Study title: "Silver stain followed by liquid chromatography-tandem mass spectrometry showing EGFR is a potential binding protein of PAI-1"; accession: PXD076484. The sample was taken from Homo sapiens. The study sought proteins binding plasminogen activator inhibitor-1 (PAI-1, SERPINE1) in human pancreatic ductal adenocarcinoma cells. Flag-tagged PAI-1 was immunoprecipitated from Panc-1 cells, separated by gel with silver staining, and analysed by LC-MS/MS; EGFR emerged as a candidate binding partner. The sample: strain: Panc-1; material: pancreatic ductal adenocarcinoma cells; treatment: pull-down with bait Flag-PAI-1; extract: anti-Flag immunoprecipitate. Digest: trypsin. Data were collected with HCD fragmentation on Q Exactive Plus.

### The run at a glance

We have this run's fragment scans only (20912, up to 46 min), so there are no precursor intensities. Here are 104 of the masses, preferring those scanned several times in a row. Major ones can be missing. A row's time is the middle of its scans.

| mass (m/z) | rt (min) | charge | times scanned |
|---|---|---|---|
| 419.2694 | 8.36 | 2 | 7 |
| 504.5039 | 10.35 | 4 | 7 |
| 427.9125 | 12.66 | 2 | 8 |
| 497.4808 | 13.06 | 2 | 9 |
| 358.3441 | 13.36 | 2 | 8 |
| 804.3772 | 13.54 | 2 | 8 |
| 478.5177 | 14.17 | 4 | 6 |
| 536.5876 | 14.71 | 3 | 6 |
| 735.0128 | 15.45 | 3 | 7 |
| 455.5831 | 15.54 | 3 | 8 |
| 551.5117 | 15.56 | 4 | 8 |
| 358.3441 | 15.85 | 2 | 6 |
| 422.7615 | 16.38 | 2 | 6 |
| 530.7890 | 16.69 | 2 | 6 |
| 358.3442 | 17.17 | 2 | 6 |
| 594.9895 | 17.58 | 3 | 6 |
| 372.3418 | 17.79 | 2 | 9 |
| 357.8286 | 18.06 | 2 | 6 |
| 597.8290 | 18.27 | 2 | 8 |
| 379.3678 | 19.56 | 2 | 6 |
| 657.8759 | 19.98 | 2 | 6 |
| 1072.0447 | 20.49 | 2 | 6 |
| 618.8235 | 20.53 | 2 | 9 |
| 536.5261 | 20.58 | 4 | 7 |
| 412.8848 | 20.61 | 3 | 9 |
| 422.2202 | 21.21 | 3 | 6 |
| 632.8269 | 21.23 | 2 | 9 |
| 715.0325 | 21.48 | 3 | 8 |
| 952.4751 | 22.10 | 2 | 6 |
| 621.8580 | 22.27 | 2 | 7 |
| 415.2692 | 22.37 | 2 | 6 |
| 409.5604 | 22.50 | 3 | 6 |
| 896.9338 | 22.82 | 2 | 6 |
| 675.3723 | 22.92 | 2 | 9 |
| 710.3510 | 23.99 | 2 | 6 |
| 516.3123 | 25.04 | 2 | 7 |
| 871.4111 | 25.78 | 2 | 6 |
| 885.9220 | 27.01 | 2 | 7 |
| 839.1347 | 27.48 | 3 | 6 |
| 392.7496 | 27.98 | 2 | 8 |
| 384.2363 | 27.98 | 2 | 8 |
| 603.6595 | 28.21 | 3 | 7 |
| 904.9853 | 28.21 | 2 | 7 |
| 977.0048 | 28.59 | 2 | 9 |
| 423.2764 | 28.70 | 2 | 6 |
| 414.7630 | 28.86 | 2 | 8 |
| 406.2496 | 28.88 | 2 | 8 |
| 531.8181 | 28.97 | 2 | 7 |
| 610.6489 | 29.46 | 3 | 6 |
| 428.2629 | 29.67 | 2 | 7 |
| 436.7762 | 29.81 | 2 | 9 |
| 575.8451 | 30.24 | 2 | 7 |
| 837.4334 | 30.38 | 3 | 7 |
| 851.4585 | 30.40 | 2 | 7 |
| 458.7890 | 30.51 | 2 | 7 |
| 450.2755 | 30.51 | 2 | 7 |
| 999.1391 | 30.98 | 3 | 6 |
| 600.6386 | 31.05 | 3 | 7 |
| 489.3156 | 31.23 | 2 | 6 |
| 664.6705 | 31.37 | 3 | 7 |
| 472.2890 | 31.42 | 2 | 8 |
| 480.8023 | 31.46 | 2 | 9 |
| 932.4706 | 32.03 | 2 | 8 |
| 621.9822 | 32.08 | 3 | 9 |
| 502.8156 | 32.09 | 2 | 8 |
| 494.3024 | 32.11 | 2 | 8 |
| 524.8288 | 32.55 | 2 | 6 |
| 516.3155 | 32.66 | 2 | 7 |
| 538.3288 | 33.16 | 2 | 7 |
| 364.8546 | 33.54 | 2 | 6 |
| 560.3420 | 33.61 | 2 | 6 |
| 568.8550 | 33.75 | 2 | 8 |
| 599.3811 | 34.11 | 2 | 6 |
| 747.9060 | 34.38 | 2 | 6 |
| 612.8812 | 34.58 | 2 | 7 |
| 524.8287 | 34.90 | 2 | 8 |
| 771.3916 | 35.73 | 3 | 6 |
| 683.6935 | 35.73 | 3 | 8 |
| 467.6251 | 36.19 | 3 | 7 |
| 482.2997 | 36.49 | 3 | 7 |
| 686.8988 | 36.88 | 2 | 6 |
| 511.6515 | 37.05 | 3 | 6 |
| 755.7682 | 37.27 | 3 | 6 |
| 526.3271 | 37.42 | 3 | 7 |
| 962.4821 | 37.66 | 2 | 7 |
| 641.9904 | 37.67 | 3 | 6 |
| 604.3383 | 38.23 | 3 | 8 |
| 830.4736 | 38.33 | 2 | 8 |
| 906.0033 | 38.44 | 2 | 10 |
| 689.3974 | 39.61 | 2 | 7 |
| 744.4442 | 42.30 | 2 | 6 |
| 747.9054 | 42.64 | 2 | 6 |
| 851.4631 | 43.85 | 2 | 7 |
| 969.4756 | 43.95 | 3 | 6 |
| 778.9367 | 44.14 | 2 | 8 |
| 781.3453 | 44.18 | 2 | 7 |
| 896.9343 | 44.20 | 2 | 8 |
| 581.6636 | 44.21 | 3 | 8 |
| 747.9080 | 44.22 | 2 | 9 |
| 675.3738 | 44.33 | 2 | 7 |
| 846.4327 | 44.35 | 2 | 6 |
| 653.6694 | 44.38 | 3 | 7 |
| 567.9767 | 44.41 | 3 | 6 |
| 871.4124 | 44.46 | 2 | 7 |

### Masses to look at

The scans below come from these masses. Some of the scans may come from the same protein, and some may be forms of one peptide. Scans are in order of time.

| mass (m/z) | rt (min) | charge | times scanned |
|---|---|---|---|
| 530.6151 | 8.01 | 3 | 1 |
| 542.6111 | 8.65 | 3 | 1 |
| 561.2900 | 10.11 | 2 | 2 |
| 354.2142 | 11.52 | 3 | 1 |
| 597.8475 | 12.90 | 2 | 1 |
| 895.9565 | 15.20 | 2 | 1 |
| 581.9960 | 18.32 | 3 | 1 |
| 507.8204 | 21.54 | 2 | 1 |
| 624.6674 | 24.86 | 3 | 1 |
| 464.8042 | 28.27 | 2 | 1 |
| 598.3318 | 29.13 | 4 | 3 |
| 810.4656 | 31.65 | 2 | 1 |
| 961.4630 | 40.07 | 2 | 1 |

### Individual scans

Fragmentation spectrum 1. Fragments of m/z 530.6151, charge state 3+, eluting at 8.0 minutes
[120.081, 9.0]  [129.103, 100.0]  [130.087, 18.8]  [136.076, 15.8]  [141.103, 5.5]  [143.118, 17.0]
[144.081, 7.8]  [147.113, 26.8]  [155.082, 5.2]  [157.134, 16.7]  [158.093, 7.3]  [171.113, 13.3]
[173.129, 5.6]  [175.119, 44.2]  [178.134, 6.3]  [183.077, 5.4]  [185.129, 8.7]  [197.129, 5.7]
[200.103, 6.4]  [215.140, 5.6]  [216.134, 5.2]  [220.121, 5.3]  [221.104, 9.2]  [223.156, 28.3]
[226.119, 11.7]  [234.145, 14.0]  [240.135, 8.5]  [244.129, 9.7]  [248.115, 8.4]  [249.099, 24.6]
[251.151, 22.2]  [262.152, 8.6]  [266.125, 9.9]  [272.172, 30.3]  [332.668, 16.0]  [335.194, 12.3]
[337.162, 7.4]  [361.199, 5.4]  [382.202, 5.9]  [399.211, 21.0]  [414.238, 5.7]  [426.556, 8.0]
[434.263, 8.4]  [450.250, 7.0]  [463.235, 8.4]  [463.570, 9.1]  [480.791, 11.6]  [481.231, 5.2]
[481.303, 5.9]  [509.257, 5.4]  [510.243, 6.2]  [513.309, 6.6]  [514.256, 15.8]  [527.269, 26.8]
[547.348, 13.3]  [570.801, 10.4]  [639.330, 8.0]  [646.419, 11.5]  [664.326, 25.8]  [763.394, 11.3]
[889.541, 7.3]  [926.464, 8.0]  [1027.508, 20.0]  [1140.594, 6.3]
Peak annotations: 175.119 (y1), 262.152 (y2), 399.211 (y3), 527.269 (y4), 664.326 (y5), 332.668 (y5++), 763.394 (y6), 382.202 (y6++), 926.464 (y7), 1027.508 (y8), 514.256 (y8++), 1140.594 (y9), 570.801 (y9++), 639.330 (y10++), 426.556 (y10+++), 185.129 (b2), 450.250 (b4), 158.093 (y1-NH3), 509.257 (y4-H2O), 510.243 (y4-NH3), 157.134 (a2), 337.162 (AQH internal), 136.076 (immonium Y)
Rank 1: LAQHITYVHQHSR
ID confidence: confident, 99%
Alternative assignments: none
From: DNA replication licensing factor MCM7 (MCM7, P33993)

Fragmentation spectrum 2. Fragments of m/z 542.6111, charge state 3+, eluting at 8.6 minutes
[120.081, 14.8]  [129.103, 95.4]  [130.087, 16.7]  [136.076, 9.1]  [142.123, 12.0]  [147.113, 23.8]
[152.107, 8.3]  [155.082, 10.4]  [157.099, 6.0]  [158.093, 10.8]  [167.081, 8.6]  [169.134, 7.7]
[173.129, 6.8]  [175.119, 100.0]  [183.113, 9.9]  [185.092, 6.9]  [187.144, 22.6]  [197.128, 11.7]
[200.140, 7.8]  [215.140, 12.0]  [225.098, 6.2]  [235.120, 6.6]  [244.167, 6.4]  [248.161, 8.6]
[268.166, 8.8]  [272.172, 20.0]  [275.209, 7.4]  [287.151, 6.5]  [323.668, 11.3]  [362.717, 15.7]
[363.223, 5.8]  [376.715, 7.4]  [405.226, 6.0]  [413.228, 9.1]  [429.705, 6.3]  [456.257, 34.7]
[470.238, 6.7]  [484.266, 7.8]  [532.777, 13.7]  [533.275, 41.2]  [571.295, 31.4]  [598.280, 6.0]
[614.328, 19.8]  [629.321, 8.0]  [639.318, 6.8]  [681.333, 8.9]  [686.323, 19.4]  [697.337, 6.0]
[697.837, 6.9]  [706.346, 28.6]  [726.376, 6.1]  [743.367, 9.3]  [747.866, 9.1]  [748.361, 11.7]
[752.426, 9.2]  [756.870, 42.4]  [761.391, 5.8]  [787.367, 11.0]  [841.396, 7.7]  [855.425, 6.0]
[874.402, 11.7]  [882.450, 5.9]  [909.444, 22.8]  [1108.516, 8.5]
Peak annotations: 175.119 (y1), 413.228 (y3), 484.266 (y4), 571.295 (y5), 686.323 (y6), 787.367 (y7), 874.402 (y8), 1108.516 (y10), 706.346 (y12++), 756.870 (y13++), 215.140 (b2), 752.426 (b6), 376.715 (b6++), 158.093 (y1-NH3), 697.337 (y12-H2O++), 697.837 (y12-NH3++), 747.866 (y13-H2O++), 748.361 (y13-NH3++), 197.128 (b2-H2O), 187.144 (a2), 225.098 (HS internal), 235.120 (PH internal), 405.226 (TFR internal), 120.081 (immonium F)
Rank 1: LTFRPHSTDSATHR
ID confidence: confident, 99%
Alternative assignments: none
From: RNA polymerase-associated protein LEO1 (LEO1, Q8WVC0)

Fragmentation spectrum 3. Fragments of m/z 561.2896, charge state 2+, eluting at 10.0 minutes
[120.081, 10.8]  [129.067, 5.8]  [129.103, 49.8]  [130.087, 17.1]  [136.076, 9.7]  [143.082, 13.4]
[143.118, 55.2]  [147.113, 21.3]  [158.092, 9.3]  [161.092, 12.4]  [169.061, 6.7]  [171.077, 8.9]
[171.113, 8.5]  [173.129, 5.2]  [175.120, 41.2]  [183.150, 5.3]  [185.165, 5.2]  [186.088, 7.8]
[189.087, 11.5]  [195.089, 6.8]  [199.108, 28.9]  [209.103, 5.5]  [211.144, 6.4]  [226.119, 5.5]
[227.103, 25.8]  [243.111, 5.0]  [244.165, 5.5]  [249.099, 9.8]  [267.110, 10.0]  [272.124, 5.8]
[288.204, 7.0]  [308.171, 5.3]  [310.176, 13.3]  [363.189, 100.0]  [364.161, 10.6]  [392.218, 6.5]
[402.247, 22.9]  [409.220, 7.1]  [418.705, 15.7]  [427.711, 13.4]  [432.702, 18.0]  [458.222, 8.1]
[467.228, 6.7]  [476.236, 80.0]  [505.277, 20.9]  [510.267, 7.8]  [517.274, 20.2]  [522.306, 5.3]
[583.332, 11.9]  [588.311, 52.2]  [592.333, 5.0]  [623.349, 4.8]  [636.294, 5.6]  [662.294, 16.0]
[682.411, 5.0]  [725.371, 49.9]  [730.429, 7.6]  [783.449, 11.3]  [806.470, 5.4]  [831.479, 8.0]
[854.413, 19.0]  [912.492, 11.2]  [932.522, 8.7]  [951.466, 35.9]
Peak annotations: 175.120 (y1), 288.204 (y2), 402.247 (y3), 517.274 (y4), 588.311 (y5), 725.371 (y6), 363.189 (y6++), 854.413 (y7), 427.711 (y7++), 951.466 (y8), 476.236 (y8++), 171.113 (b2), 158.092 (y1-NH3), 418.705 (y7-H2O++), 467.228 (y8-H2O++), 143.118 (a2), 183.150 (IP-CO internal), 199.108 (PE-CO internal), 209.103 (HA internal), 211.144 (IP internal), 227.103 (PE internal), 249.099 (EH-H2O internal), 267.110 (EH internal), 364.161 (PEH internal)
Rank 1: GIPEHADNLR
ID confidence: confident, 99%
Alternative assignments: none
From: Neutral alpha-glucosidase AB (GANAB, Q14697)

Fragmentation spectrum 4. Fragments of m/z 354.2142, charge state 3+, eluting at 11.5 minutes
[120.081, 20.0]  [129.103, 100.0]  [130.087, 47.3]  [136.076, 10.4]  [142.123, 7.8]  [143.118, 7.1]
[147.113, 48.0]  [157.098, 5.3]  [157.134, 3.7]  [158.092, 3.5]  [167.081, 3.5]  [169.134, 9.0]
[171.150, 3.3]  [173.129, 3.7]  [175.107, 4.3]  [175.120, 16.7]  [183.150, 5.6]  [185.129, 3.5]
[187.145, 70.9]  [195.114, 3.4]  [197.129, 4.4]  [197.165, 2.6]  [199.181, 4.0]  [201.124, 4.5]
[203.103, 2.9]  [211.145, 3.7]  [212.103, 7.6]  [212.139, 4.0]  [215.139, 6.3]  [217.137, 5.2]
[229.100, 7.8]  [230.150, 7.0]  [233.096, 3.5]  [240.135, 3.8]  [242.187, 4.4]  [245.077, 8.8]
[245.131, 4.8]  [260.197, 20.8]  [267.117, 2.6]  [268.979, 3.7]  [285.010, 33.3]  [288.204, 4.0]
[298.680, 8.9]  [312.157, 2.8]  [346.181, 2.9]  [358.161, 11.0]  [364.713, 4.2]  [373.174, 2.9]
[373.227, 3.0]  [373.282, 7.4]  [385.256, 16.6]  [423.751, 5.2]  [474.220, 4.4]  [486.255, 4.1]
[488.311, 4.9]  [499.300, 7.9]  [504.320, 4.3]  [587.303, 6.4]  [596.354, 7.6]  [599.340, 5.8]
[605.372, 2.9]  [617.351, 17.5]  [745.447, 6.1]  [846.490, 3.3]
Peak annotations: 147.113 (y1), 260.197 (y2), 373.282 (y3), 187.145 (y3++), 488.311 (y4), 617.351 (y5), 745.447 (y6), 373.227 (y6++), 846.490 (y7), 423.751 (y7++), 215.139 (b2), 129.103 (y1-H2O), 130.087 (y1-NH3), 242.187 (y2-H2O), 599.340 (y5-H2O), 364.713 (y6-NH3++), 197.129 (b2-H2O), 358.161 (EDI internal), 373.174 (KED internal), 474.220 (TKED internal), 486.255 (KEDI internal)
Rank 1: TLTKEDIIK
ID confidence: confident, 99%
Alternative assignments: none
From: Insulin-degrading enzyme (IDE, P14735)

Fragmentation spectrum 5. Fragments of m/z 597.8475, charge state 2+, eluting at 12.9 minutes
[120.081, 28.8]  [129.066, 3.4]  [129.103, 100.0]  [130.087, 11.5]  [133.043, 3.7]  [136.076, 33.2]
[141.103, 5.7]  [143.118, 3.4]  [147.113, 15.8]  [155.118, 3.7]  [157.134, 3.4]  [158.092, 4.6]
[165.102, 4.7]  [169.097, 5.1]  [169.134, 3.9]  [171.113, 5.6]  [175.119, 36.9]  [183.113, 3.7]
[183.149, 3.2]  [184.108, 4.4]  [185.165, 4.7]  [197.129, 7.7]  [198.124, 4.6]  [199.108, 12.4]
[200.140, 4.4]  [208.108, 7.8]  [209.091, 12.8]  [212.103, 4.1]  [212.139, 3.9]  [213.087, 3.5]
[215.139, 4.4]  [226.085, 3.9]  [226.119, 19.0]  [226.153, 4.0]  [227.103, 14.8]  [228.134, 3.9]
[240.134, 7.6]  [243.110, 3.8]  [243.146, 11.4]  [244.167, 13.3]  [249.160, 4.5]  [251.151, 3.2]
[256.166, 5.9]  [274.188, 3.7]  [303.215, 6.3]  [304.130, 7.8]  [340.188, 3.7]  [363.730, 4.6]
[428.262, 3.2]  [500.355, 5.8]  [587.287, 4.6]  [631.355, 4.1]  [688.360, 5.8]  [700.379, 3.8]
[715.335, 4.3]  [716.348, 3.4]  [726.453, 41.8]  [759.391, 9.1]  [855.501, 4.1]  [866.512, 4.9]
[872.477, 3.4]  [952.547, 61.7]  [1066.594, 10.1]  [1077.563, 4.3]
Peak annotations: 175.119 (y1), 274.188 (y2), 500.355 (y4), 726.453 (y6), 363.730 (y6++), 855.501 (y7), 952.547 (y8), 1066.594 (y9), 243.146 (b2), 158.092 (y1-NH3), 226.119 (b2-NH3), 340.188 (PEL internal)
Rank 1: KNPEPELLVR
ID confidence: confident, 99%
Alternative assignments: none
From: Neutral alpha-glucosidase AB (GANAB, Q14697)

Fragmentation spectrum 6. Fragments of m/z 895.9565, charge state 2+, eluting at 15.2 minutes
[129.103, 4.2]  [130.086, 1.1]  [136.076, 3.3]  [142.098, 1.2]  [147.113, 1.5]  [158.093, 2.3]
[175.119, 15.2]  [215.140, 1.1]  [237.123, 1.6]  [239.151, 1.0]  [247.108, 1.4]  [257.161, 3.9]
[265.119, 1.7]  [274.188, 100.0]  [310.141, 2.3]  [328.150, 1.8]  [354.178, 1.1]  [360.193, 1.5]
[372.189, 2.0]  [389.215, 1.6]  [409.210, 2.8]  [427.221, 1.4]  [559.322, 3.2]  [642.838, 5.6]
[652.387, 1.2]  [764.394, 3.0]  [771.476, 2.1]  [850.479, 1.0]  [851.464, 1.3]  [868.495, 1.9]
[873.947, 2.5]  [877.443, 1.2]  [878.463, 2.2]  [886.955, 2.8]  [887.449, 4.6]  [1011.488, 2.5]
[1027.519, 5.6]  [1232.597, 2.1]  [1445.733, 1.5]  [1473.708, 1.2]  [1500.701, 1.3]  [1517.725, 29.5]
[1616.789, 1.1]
Peak annotations: 175.119 (y1), 274.188 (y2), 389.215 (y3), 559.322 (y5), 1027.519 (y9), 642.838 (y11++), 265.119 (b2), 764.394 (b6), 1232.597 (b10), 1517.725 (b13), 1616.789 (b14), 158.093 (y1-NH3), 257.161 (y2-NH3), 372.189 (y3-NH3), 247.108 (b2-H2O), 360.193 (b3-H2O), 1500.701 (b13-NH3), 237.123 (a2), 886.955 (prec-H2O++), 887.449 (prec-NH3++), 215.140 (TL internal), 136.076 (immonium Y)
Rank 1: YTLETRPNQEGIDVR
ID confidence: confident, 99%
Alternative assignments: none
From: Insulin-degrading enzyme (IDE, P14735)

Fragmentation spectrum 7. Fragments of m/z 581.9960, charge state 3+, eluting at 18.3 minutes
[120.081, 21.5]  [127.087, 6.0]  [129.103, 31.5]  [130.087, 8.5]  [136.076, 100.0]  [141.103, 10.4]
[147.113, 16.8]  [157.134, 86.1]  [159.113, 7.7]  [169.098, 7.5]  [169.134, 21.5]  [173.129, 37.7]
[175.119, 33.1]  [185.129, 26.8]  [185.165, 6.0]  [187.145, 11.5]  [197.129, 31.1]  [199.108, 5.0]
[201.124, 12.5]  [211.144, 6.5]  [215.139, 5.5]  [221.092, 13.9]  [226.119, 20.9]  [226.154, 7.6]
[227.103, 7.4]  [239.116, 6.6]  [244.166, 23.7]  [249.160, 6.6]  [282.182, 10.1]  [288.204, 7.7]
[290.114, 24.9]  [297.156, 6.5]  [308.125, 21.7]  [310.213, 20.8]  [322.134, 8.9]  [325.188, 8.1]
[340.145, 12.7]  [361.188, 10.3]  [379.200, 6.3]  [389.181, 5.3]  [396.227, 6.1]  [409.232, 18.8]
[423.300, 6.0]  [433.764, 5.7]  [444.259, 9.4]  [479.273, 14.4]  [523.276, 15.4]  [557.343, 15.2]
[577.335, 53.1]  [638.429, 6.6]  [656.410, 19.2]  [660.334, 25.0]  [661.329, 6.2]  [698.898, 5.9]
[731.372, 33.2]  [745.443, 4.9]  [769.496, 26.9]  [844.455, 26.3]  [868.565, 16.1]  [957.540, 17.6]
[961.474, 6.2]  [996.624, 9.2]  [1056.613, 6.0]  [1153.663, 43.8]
Peak annotations: 175.119 (y1), 409.232 (y3), 523.276 (y4), 660.334 (y5), 731.372 (y6), 844.455 (y7), 957.540 (y8), 479.273 (y8++), 1056.613 (y9), 1153.663 (y10), 577.335 (y10++), 698.898 (y13++), 185.129 (b2), 157.134 (a2), 169.134 (VP-CO internal), 197.129 (VP internal), 221.092 (YG internal), 290.114 (YGS-H2O internal), 308.125 (YGS internal), 310.213 (PVL internal), 423.300 (PVLL internal), 136.076 (immonium Y)
Rank 1: ALYGSVPVLLAHNPHR
ID confidence: confident, 99%
Alternative assignments: none
From: Neutral alpha-glucosidase AB (GANAB, Q14697)

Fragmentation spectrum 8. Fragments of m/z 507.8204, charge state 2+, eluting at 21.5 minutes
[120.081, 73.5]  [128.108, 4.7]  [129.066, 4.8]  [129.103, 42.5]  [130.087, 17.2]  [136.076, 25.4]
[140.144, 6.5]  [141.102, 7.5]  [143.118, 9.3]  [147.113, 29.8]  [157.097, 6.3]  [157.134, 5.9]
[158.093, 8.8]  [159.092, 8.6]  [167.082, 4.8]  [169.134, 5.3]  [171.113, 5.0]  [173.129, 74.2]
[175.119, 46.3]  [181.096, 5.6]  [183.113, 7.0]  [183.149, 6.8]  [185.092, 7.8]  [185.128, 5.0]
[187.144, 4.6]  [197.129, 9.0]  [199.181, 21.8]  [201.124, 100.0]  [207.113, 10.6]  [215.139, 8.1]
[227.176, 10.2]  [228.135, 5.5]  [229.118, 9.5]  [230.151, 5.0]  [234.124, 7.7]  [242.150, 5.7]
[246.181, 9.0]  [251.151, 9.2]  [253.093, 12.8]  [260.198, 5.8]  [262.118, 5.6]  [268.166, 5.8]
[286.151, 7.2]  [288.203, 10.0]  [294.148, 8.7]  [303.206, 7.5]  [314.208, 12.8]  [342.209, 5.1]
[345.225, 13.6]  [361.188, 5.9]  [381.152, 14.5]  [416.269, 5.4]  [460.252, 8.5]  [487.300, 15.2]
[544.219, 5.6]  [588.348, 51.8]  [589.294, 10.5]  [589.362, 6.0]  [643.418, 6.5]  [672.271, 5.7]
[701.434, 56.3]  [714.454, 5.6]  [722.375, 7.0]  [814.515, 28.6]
Peak annotations: 175.119 (y1), 487.300 (y4), 588.348 (y5), 701.434 (y6), 814.515 (y7), 201.124 (b2), 314.208 (b3), 158.093 (y1-NH3), 286.151 (y2-NH3), 183.113 (b2-H2O), 173.129 (a2), 157.134 (AL-CO internal), 185.128 (AL internal), 187.144 (LT-CO internal), 197.129 (LT-H2O internal), 199.181 (LI-CO internal), 215.139 (LT internal), 227.176 (LI internal), 242.150 (LQ internal)
Rank 1: SLILTALQR
ID confidence: confident, 99%
Alternative assignments: none
From: Importin-4 (IPO4, Q8TEX9)

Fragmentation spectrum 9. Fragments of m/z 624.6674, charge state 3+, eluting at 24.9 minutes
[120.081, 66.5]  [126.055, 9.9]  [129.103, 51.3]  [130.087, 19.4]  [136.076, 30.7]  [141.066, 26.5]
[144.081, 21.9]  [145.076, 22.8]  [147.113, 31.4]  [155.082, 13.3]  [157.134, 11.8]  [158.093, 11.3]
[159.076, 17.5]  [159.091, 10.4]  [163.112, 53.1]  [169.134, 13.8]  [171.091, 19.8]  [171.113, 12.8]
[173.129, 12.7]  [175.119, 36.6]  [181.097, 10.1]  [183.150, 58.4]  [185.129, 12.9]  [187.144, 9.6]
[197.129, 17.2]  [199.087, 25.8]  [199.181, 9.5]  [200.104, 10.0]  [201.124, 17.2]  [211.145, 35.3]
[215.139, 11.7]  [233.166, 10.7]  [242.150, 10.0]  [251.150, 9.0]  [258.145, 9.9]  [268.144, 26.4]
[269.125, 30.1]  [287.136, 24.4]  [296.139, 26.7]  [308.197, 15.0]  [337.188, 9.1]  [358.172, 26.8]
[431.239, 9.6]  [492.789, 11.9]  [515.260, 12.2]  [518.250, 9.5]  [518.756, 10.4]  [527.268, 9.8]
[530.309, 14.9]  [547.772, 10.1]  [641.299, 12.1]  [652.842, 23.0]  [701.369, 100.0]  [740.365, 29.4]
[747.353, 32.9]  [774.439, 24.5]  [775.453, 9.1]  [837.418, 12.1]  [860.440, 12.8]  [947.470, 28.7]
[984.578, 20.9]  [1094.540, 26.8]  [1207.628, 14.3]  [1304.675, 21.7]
Peak annotations: 175.119 (y1), 527.268 (y4), 747.353 (y6), 860.440 (y7), 947.470 (y8), 1094.540 (y9), 547.772 (y9++), 1207.628 (y10), 1304.675 (y11), 652.842 (y11++), 701.369 (y12++), 159.076 (b2), 287.136 (b3), 358.172 (b4), 158.093 (y1-NH3), 141.066 (b2-H2O), 269.125 (b3-H2O), 157.134 (AL-CO internal), 171.113 (LG internal), 173.129 (SL-CO internal), 183.150 (LP-CO internal), 185.129 (AL internal), 200.104 (QA internal), 201.124 (SL internal), 211.145 (LP internal), 258.145 (SLG internal), 308.197 (LPP internal), 120.081 (immonium F), 136.076 (immonium Y)
Rank 1: GTQALPPLFSLGYHQSR
ID confidence: confident, 99%
Alternative assignments: none
From: Neutral alpha-glucosidase AB (GANAB, Q14697)

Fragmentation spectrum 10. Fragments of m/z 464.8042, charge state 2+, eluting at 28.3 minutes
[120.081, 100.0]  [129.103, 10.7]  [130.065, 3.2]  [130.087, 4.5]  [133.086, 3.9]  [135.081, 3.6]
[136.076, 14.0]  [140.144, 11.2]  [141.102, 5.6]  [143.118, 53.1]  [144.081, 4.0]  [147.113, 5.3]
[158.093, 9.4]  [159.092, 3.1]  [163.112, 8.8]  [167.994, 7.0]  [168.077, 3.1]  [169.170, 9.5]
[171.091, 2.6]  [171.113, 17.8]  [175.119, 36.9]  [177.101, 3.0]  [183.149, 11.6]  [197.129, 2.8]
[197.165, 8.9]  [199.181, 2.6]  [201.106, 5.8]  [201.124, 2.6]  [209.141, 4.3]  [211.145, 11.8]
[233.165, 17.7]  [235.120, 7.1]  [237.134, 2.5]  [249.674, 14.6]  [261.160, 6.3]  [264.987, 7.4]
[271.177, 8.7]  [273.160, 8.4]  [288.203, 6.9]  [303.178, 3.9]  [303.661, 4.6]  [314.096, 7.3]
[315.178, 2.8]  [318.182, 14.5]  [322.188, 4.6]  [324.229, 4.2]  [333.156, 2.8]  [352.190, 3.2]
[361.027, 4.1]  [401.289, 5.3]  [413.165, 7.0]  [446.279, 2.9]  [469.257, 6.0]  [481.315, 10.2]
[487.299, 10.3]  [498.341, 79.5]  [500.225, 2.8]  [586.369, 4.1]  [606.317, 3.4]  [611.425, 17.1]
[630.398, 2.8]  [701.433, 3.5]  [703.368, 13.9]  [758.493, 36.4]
Peak annotations: 175.119 (y1), 288.203 (y2), 401.289 (y3), 498.341 (y4), 249.674 (y4++), 611.425 (y5), 758.493 (y6), 171.113 (b2), 318.182 (b3), 158.093 (y1-NH3), 271.177 (y2-NH3), 481.315 (y4-NH3), 143.118 (a2), 183.149 (LP-CO internal), 211.145 (LP internal), 233.165 (IF-CO internal), 261.160 (IF internal), 324.229 (LPI internal), 120.081 (immonium F)
Rank 1: GIFLPILR
ID confidence: confident, 99%
Alternative assignments: none
From: DNA replication licensing factor MCM7 (MCM7, P33993)

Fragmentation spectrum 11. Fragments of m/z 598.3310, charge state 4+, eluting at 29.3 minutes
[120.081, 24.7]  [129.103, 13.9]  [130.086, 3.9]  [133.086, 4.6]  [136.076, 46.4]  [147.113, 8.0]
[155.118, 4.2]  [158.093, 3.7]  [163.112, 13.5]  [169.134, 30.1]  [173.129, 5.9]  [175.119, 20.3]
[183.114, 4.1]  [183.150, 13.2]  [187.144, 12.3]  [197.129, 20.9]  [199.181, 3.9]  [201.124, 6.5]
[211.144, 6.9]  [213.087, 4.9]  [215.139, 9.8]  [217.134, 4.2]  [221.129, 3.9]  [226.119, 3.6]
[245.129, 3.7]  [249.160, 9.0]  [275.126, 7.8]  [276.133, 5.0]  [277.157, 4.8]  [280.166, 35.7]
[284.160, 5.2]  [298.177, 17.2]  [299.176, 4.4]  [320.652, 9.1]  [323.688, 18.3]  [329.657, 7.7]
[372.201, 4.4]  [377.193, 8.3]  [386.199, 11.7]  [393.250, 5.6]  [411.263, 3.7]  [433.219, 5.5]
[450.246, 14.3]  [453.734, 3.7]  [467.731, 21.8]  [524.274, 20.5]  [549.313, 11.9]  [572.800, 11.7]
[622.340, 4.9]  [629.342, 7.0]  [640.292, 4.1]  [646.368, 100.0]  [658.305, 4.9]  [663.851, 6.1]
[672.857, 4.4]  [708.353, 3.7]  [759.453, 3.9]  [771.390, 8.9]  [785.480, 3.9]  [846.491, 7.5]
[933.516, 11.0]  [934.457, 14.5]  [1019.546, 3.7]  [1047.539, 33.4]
Peak annotations: 175.119 (y1), 450.246 (y3), 549.313 (y4), 646.368 (y5), 323.688 (y5++), 759.453 (y6), 846.491 (y7), 933.516 (y8), 275.126 (b2), 658.305 (b6), 329.657 (b6++), 771.390 (b7), 386.199 (b7++), 934.457 (b8), 467.731 (b8++), 1047.539 (b9), 524.274 (b9++), 572.800 (b10++), 672.857 (b12++), 158.093 (y1-NH3), 433.219 (y3-NH3), 629.342 (y5-NH3), 640.292 (b6-H2O), 320.652 (b6-H2O++), 377.193 (b7-H2O++), 663.851 (b12-H2O++), 1019.546 (a9), 169.134 (PV-CO internal), 173.129 (VT-CO internal), 183.114 (VT-H2O internal), 183.150 (LP-CO internal), 187.144 (TL-CO internal), 197.129 (PV internal), 201.124 (VT internal), 211.144 (LP internal), 215.139 (TL internal), 226.119 (PQ internal), 249.160 (LY-CO internal), 276.133 (FQ internal), 277.157 (LY internal), 280.166 (PVT-H2O internal), 298.177 (PVT internal), 411.263 (LPVT internal), 120.081 (immonium F), 136.076 (immonium Y)
Rank 1: HHGPQTLYLPVTLSSIPVFQR
ID confidence: confident, 99%
Alternative assignments: none
From: Neutral alpha-glucosidase AB (GANAB, Q14697)

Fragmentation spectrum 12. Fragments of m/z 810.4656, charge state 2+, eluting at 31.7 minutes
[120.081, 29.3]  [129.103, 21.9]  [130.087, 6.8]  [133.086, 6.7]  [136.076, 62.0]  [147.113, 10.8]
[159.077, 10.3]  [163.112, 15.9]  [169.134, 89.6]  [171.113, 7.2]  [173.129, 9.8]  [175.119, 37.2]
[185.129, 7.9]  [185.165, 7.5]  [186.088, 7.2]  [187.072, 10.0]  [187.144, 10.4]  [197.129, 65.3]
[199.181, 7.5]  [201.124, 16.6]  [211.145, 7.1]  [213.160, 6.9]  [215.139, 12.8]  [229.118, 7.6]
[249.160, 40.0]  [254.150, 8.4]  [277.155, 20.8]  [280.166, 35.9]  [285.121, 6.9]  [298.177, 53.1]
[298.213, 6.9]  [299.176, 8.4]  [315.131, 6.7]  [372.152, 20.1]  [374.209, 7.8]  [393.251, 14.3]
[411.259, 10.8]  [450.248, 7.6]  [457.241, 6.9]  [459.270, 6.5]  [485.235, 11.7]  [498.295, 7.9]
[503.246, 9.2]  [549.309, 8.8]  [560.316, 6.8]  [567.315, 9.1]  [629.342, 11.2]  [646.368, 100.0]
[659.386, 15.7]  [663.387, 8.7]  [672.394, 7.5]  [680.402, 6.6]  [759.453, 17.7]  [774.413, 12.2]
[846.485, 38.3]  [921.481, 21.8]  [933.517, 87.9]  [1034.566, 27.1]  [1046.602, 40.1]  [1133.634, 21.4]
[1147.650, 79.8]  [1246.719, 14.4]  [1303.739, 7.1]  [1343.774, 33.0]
Against scan 11, this peptide measures about 770.38 Da lighter. Recurring here: that scan's y1, y3, y5, y6, y7 and y8. Moved by the same mass: scan 11's b9 to 277.155 (b2 here).
Peak annotations: 175.119 (y1), 450.248 (y3), 646.368 (y5), 759.453 (y6), 846.485 (y7), 933.517 (y8), 1046.602 (y9), 1147.650 (y10), 1246.719 (y11), 1343.774 (y12), 672.394 (y12++), 277.155 (b2), 374.209 (b3), 629.342 (y5-NH3), 663.387 (y12-H2O++), 249.160 (a2), 169.134 (PV-CO internal), 173.129 (VT-CO internal), 187.144 (TL-CO internal), 197.129 (PV internal), 201.124 (VT internal), 211.145 (LP internal), 215.139 (TL internal), 280.166 (PVT-H2O internal), 298.177 (PVT internal), 411.259 (LPVT internal), 498.295 (PVTLS internal), 120.081 (immonium F), 136.076 (immonium Y)
Rank 1: YLPVTLSSIPVFQR
ID confidence: confident, 99%
Alternative assignments: none
From: Neutral alpha-glucosidase AB (GANAB, Q14697)

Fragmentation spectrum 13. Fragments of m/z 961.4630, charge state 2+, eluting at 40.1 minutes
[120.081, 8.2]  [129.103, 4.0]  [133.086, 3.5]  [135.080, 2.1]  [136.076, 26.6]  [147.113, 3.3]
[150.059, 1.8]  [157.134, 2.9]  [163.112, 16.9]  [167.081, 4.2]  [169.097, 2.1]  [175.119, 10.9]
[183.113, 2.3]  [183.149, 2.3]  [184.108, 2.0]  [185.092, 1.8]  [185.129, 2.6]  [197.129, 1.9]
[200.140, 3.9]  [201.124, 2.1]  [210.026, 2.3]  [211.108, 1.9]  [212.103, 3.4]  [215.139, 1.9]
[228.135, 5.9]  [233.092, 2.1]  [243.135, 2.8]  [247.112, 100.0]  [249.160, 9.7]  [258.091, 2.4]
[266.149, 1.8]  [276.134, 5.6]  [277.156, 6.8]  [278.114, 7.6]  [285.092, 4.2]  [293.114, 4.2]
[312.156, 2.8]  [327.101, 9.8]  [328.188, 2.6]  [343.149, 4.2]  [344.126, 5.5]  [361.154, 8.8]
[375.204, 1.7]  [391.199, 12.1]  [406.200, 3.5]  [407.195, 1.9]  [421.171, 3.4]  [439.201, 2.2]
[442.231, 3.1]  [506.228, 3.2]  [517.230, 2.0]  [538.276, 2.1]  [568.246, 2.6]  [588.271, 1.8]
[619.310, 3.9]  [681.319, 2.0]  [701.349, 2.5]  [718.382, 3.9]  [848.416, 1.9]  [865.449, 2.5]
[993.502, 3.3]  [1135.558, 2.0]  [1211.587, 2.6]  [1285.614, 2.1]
Peak annotations: 150.059 (y1), 247.112 (y2), 361.154 (y3), 277.156 (b2), 391.199 (b3), 619.310 (b5), 718.382 (b6), 865.449 (b7), 993.502 (b8), 1285.614 (b10), 344.126 (y3-NH3), 701.349 (b6-NH3), 848.416 (b7-NH3), 249.160 (a2), 184.108 (NP-CO internal), 200.140 (NL-CO internal), 212.103 (NP internal), 215.139 (EL-CO internal), 228.135 (NL internal), 243.135 (EL internal), 276.134 (FQ internal), 278.114 (YN internal), 293.114 (YE internal), 328.188 (LDV internal), 375.204 (VFQ internal), 406.200 (YEL internal), 421.171 (QYE internal), 439.201 (FQY internal), 442.231 (NLDV internal), 506.228 (YNLD internal), 568.246 (FQYE internal), 120.081 (immonium F), 136.076 (immonium Y)
Rank 1: LYNLDVFQYELYNPM
ID confidence: confident, 99%
Alternative assignments: none
From: Neutral alpha-glucosidase AB (GANAB, Q14697)

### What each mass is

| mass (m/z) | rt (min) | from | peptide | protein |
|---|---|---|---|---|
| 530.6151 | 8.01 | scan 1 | LAQHITYVHQHSR | MCM7 |
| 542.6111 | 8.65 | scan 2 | LTFRPHSTDSATHR | LEO1 |
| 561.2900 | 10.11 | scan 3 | GIPEHADNLR | GANAB |
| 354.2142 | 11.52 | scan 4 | TLTKEDIIK | IDE |
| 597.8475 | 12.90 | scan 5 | KNPEPELLVR | GANAB |
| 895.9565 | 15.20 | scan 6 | YTLETRPNQEGIDVR | IDE |
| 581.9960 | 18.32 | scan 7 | ALYGSVPVLLAHNPHR | GANAB |
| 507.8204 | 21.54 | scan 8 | SLILTALQR | IPO4 |
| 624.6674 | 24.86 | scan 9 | GTQALPPLFSLGYHQSR | GANAB |
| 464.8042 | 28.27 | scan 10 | GIFLPILR | MCM7 |
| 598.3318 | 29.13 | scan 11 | HHGPQTLYLPVTLSSIPVFQR | GANAB |
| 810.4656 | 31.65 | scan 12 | YLPVTLSSIPVFQR | GANAB |
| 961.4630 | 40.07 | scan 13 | LYNLDVFQYELYNPM | GANAB |

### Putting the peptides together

- Scans 1 and 10: 2 peptides of DNA replication licensing factor MCM7 (MCM7, P33993). These scans cover residues 275-282 and 533-545 of its 719 residues.
- Scans 3, 5, 7, 9, 11, 12 and 13: 7 peptides of Neutral alpha-glucosidase AB (GANAB, Q14697). These scans cover residues 258-267, 279-309, 384-400, 653-662 and 785-805 of its 944 residues.
- Scans 4 and 6: 2 peptides of Insulin-degrading enzyme (IDE, P14735). These scans cover residues 224-238 and 930-938 of its 1019 residues.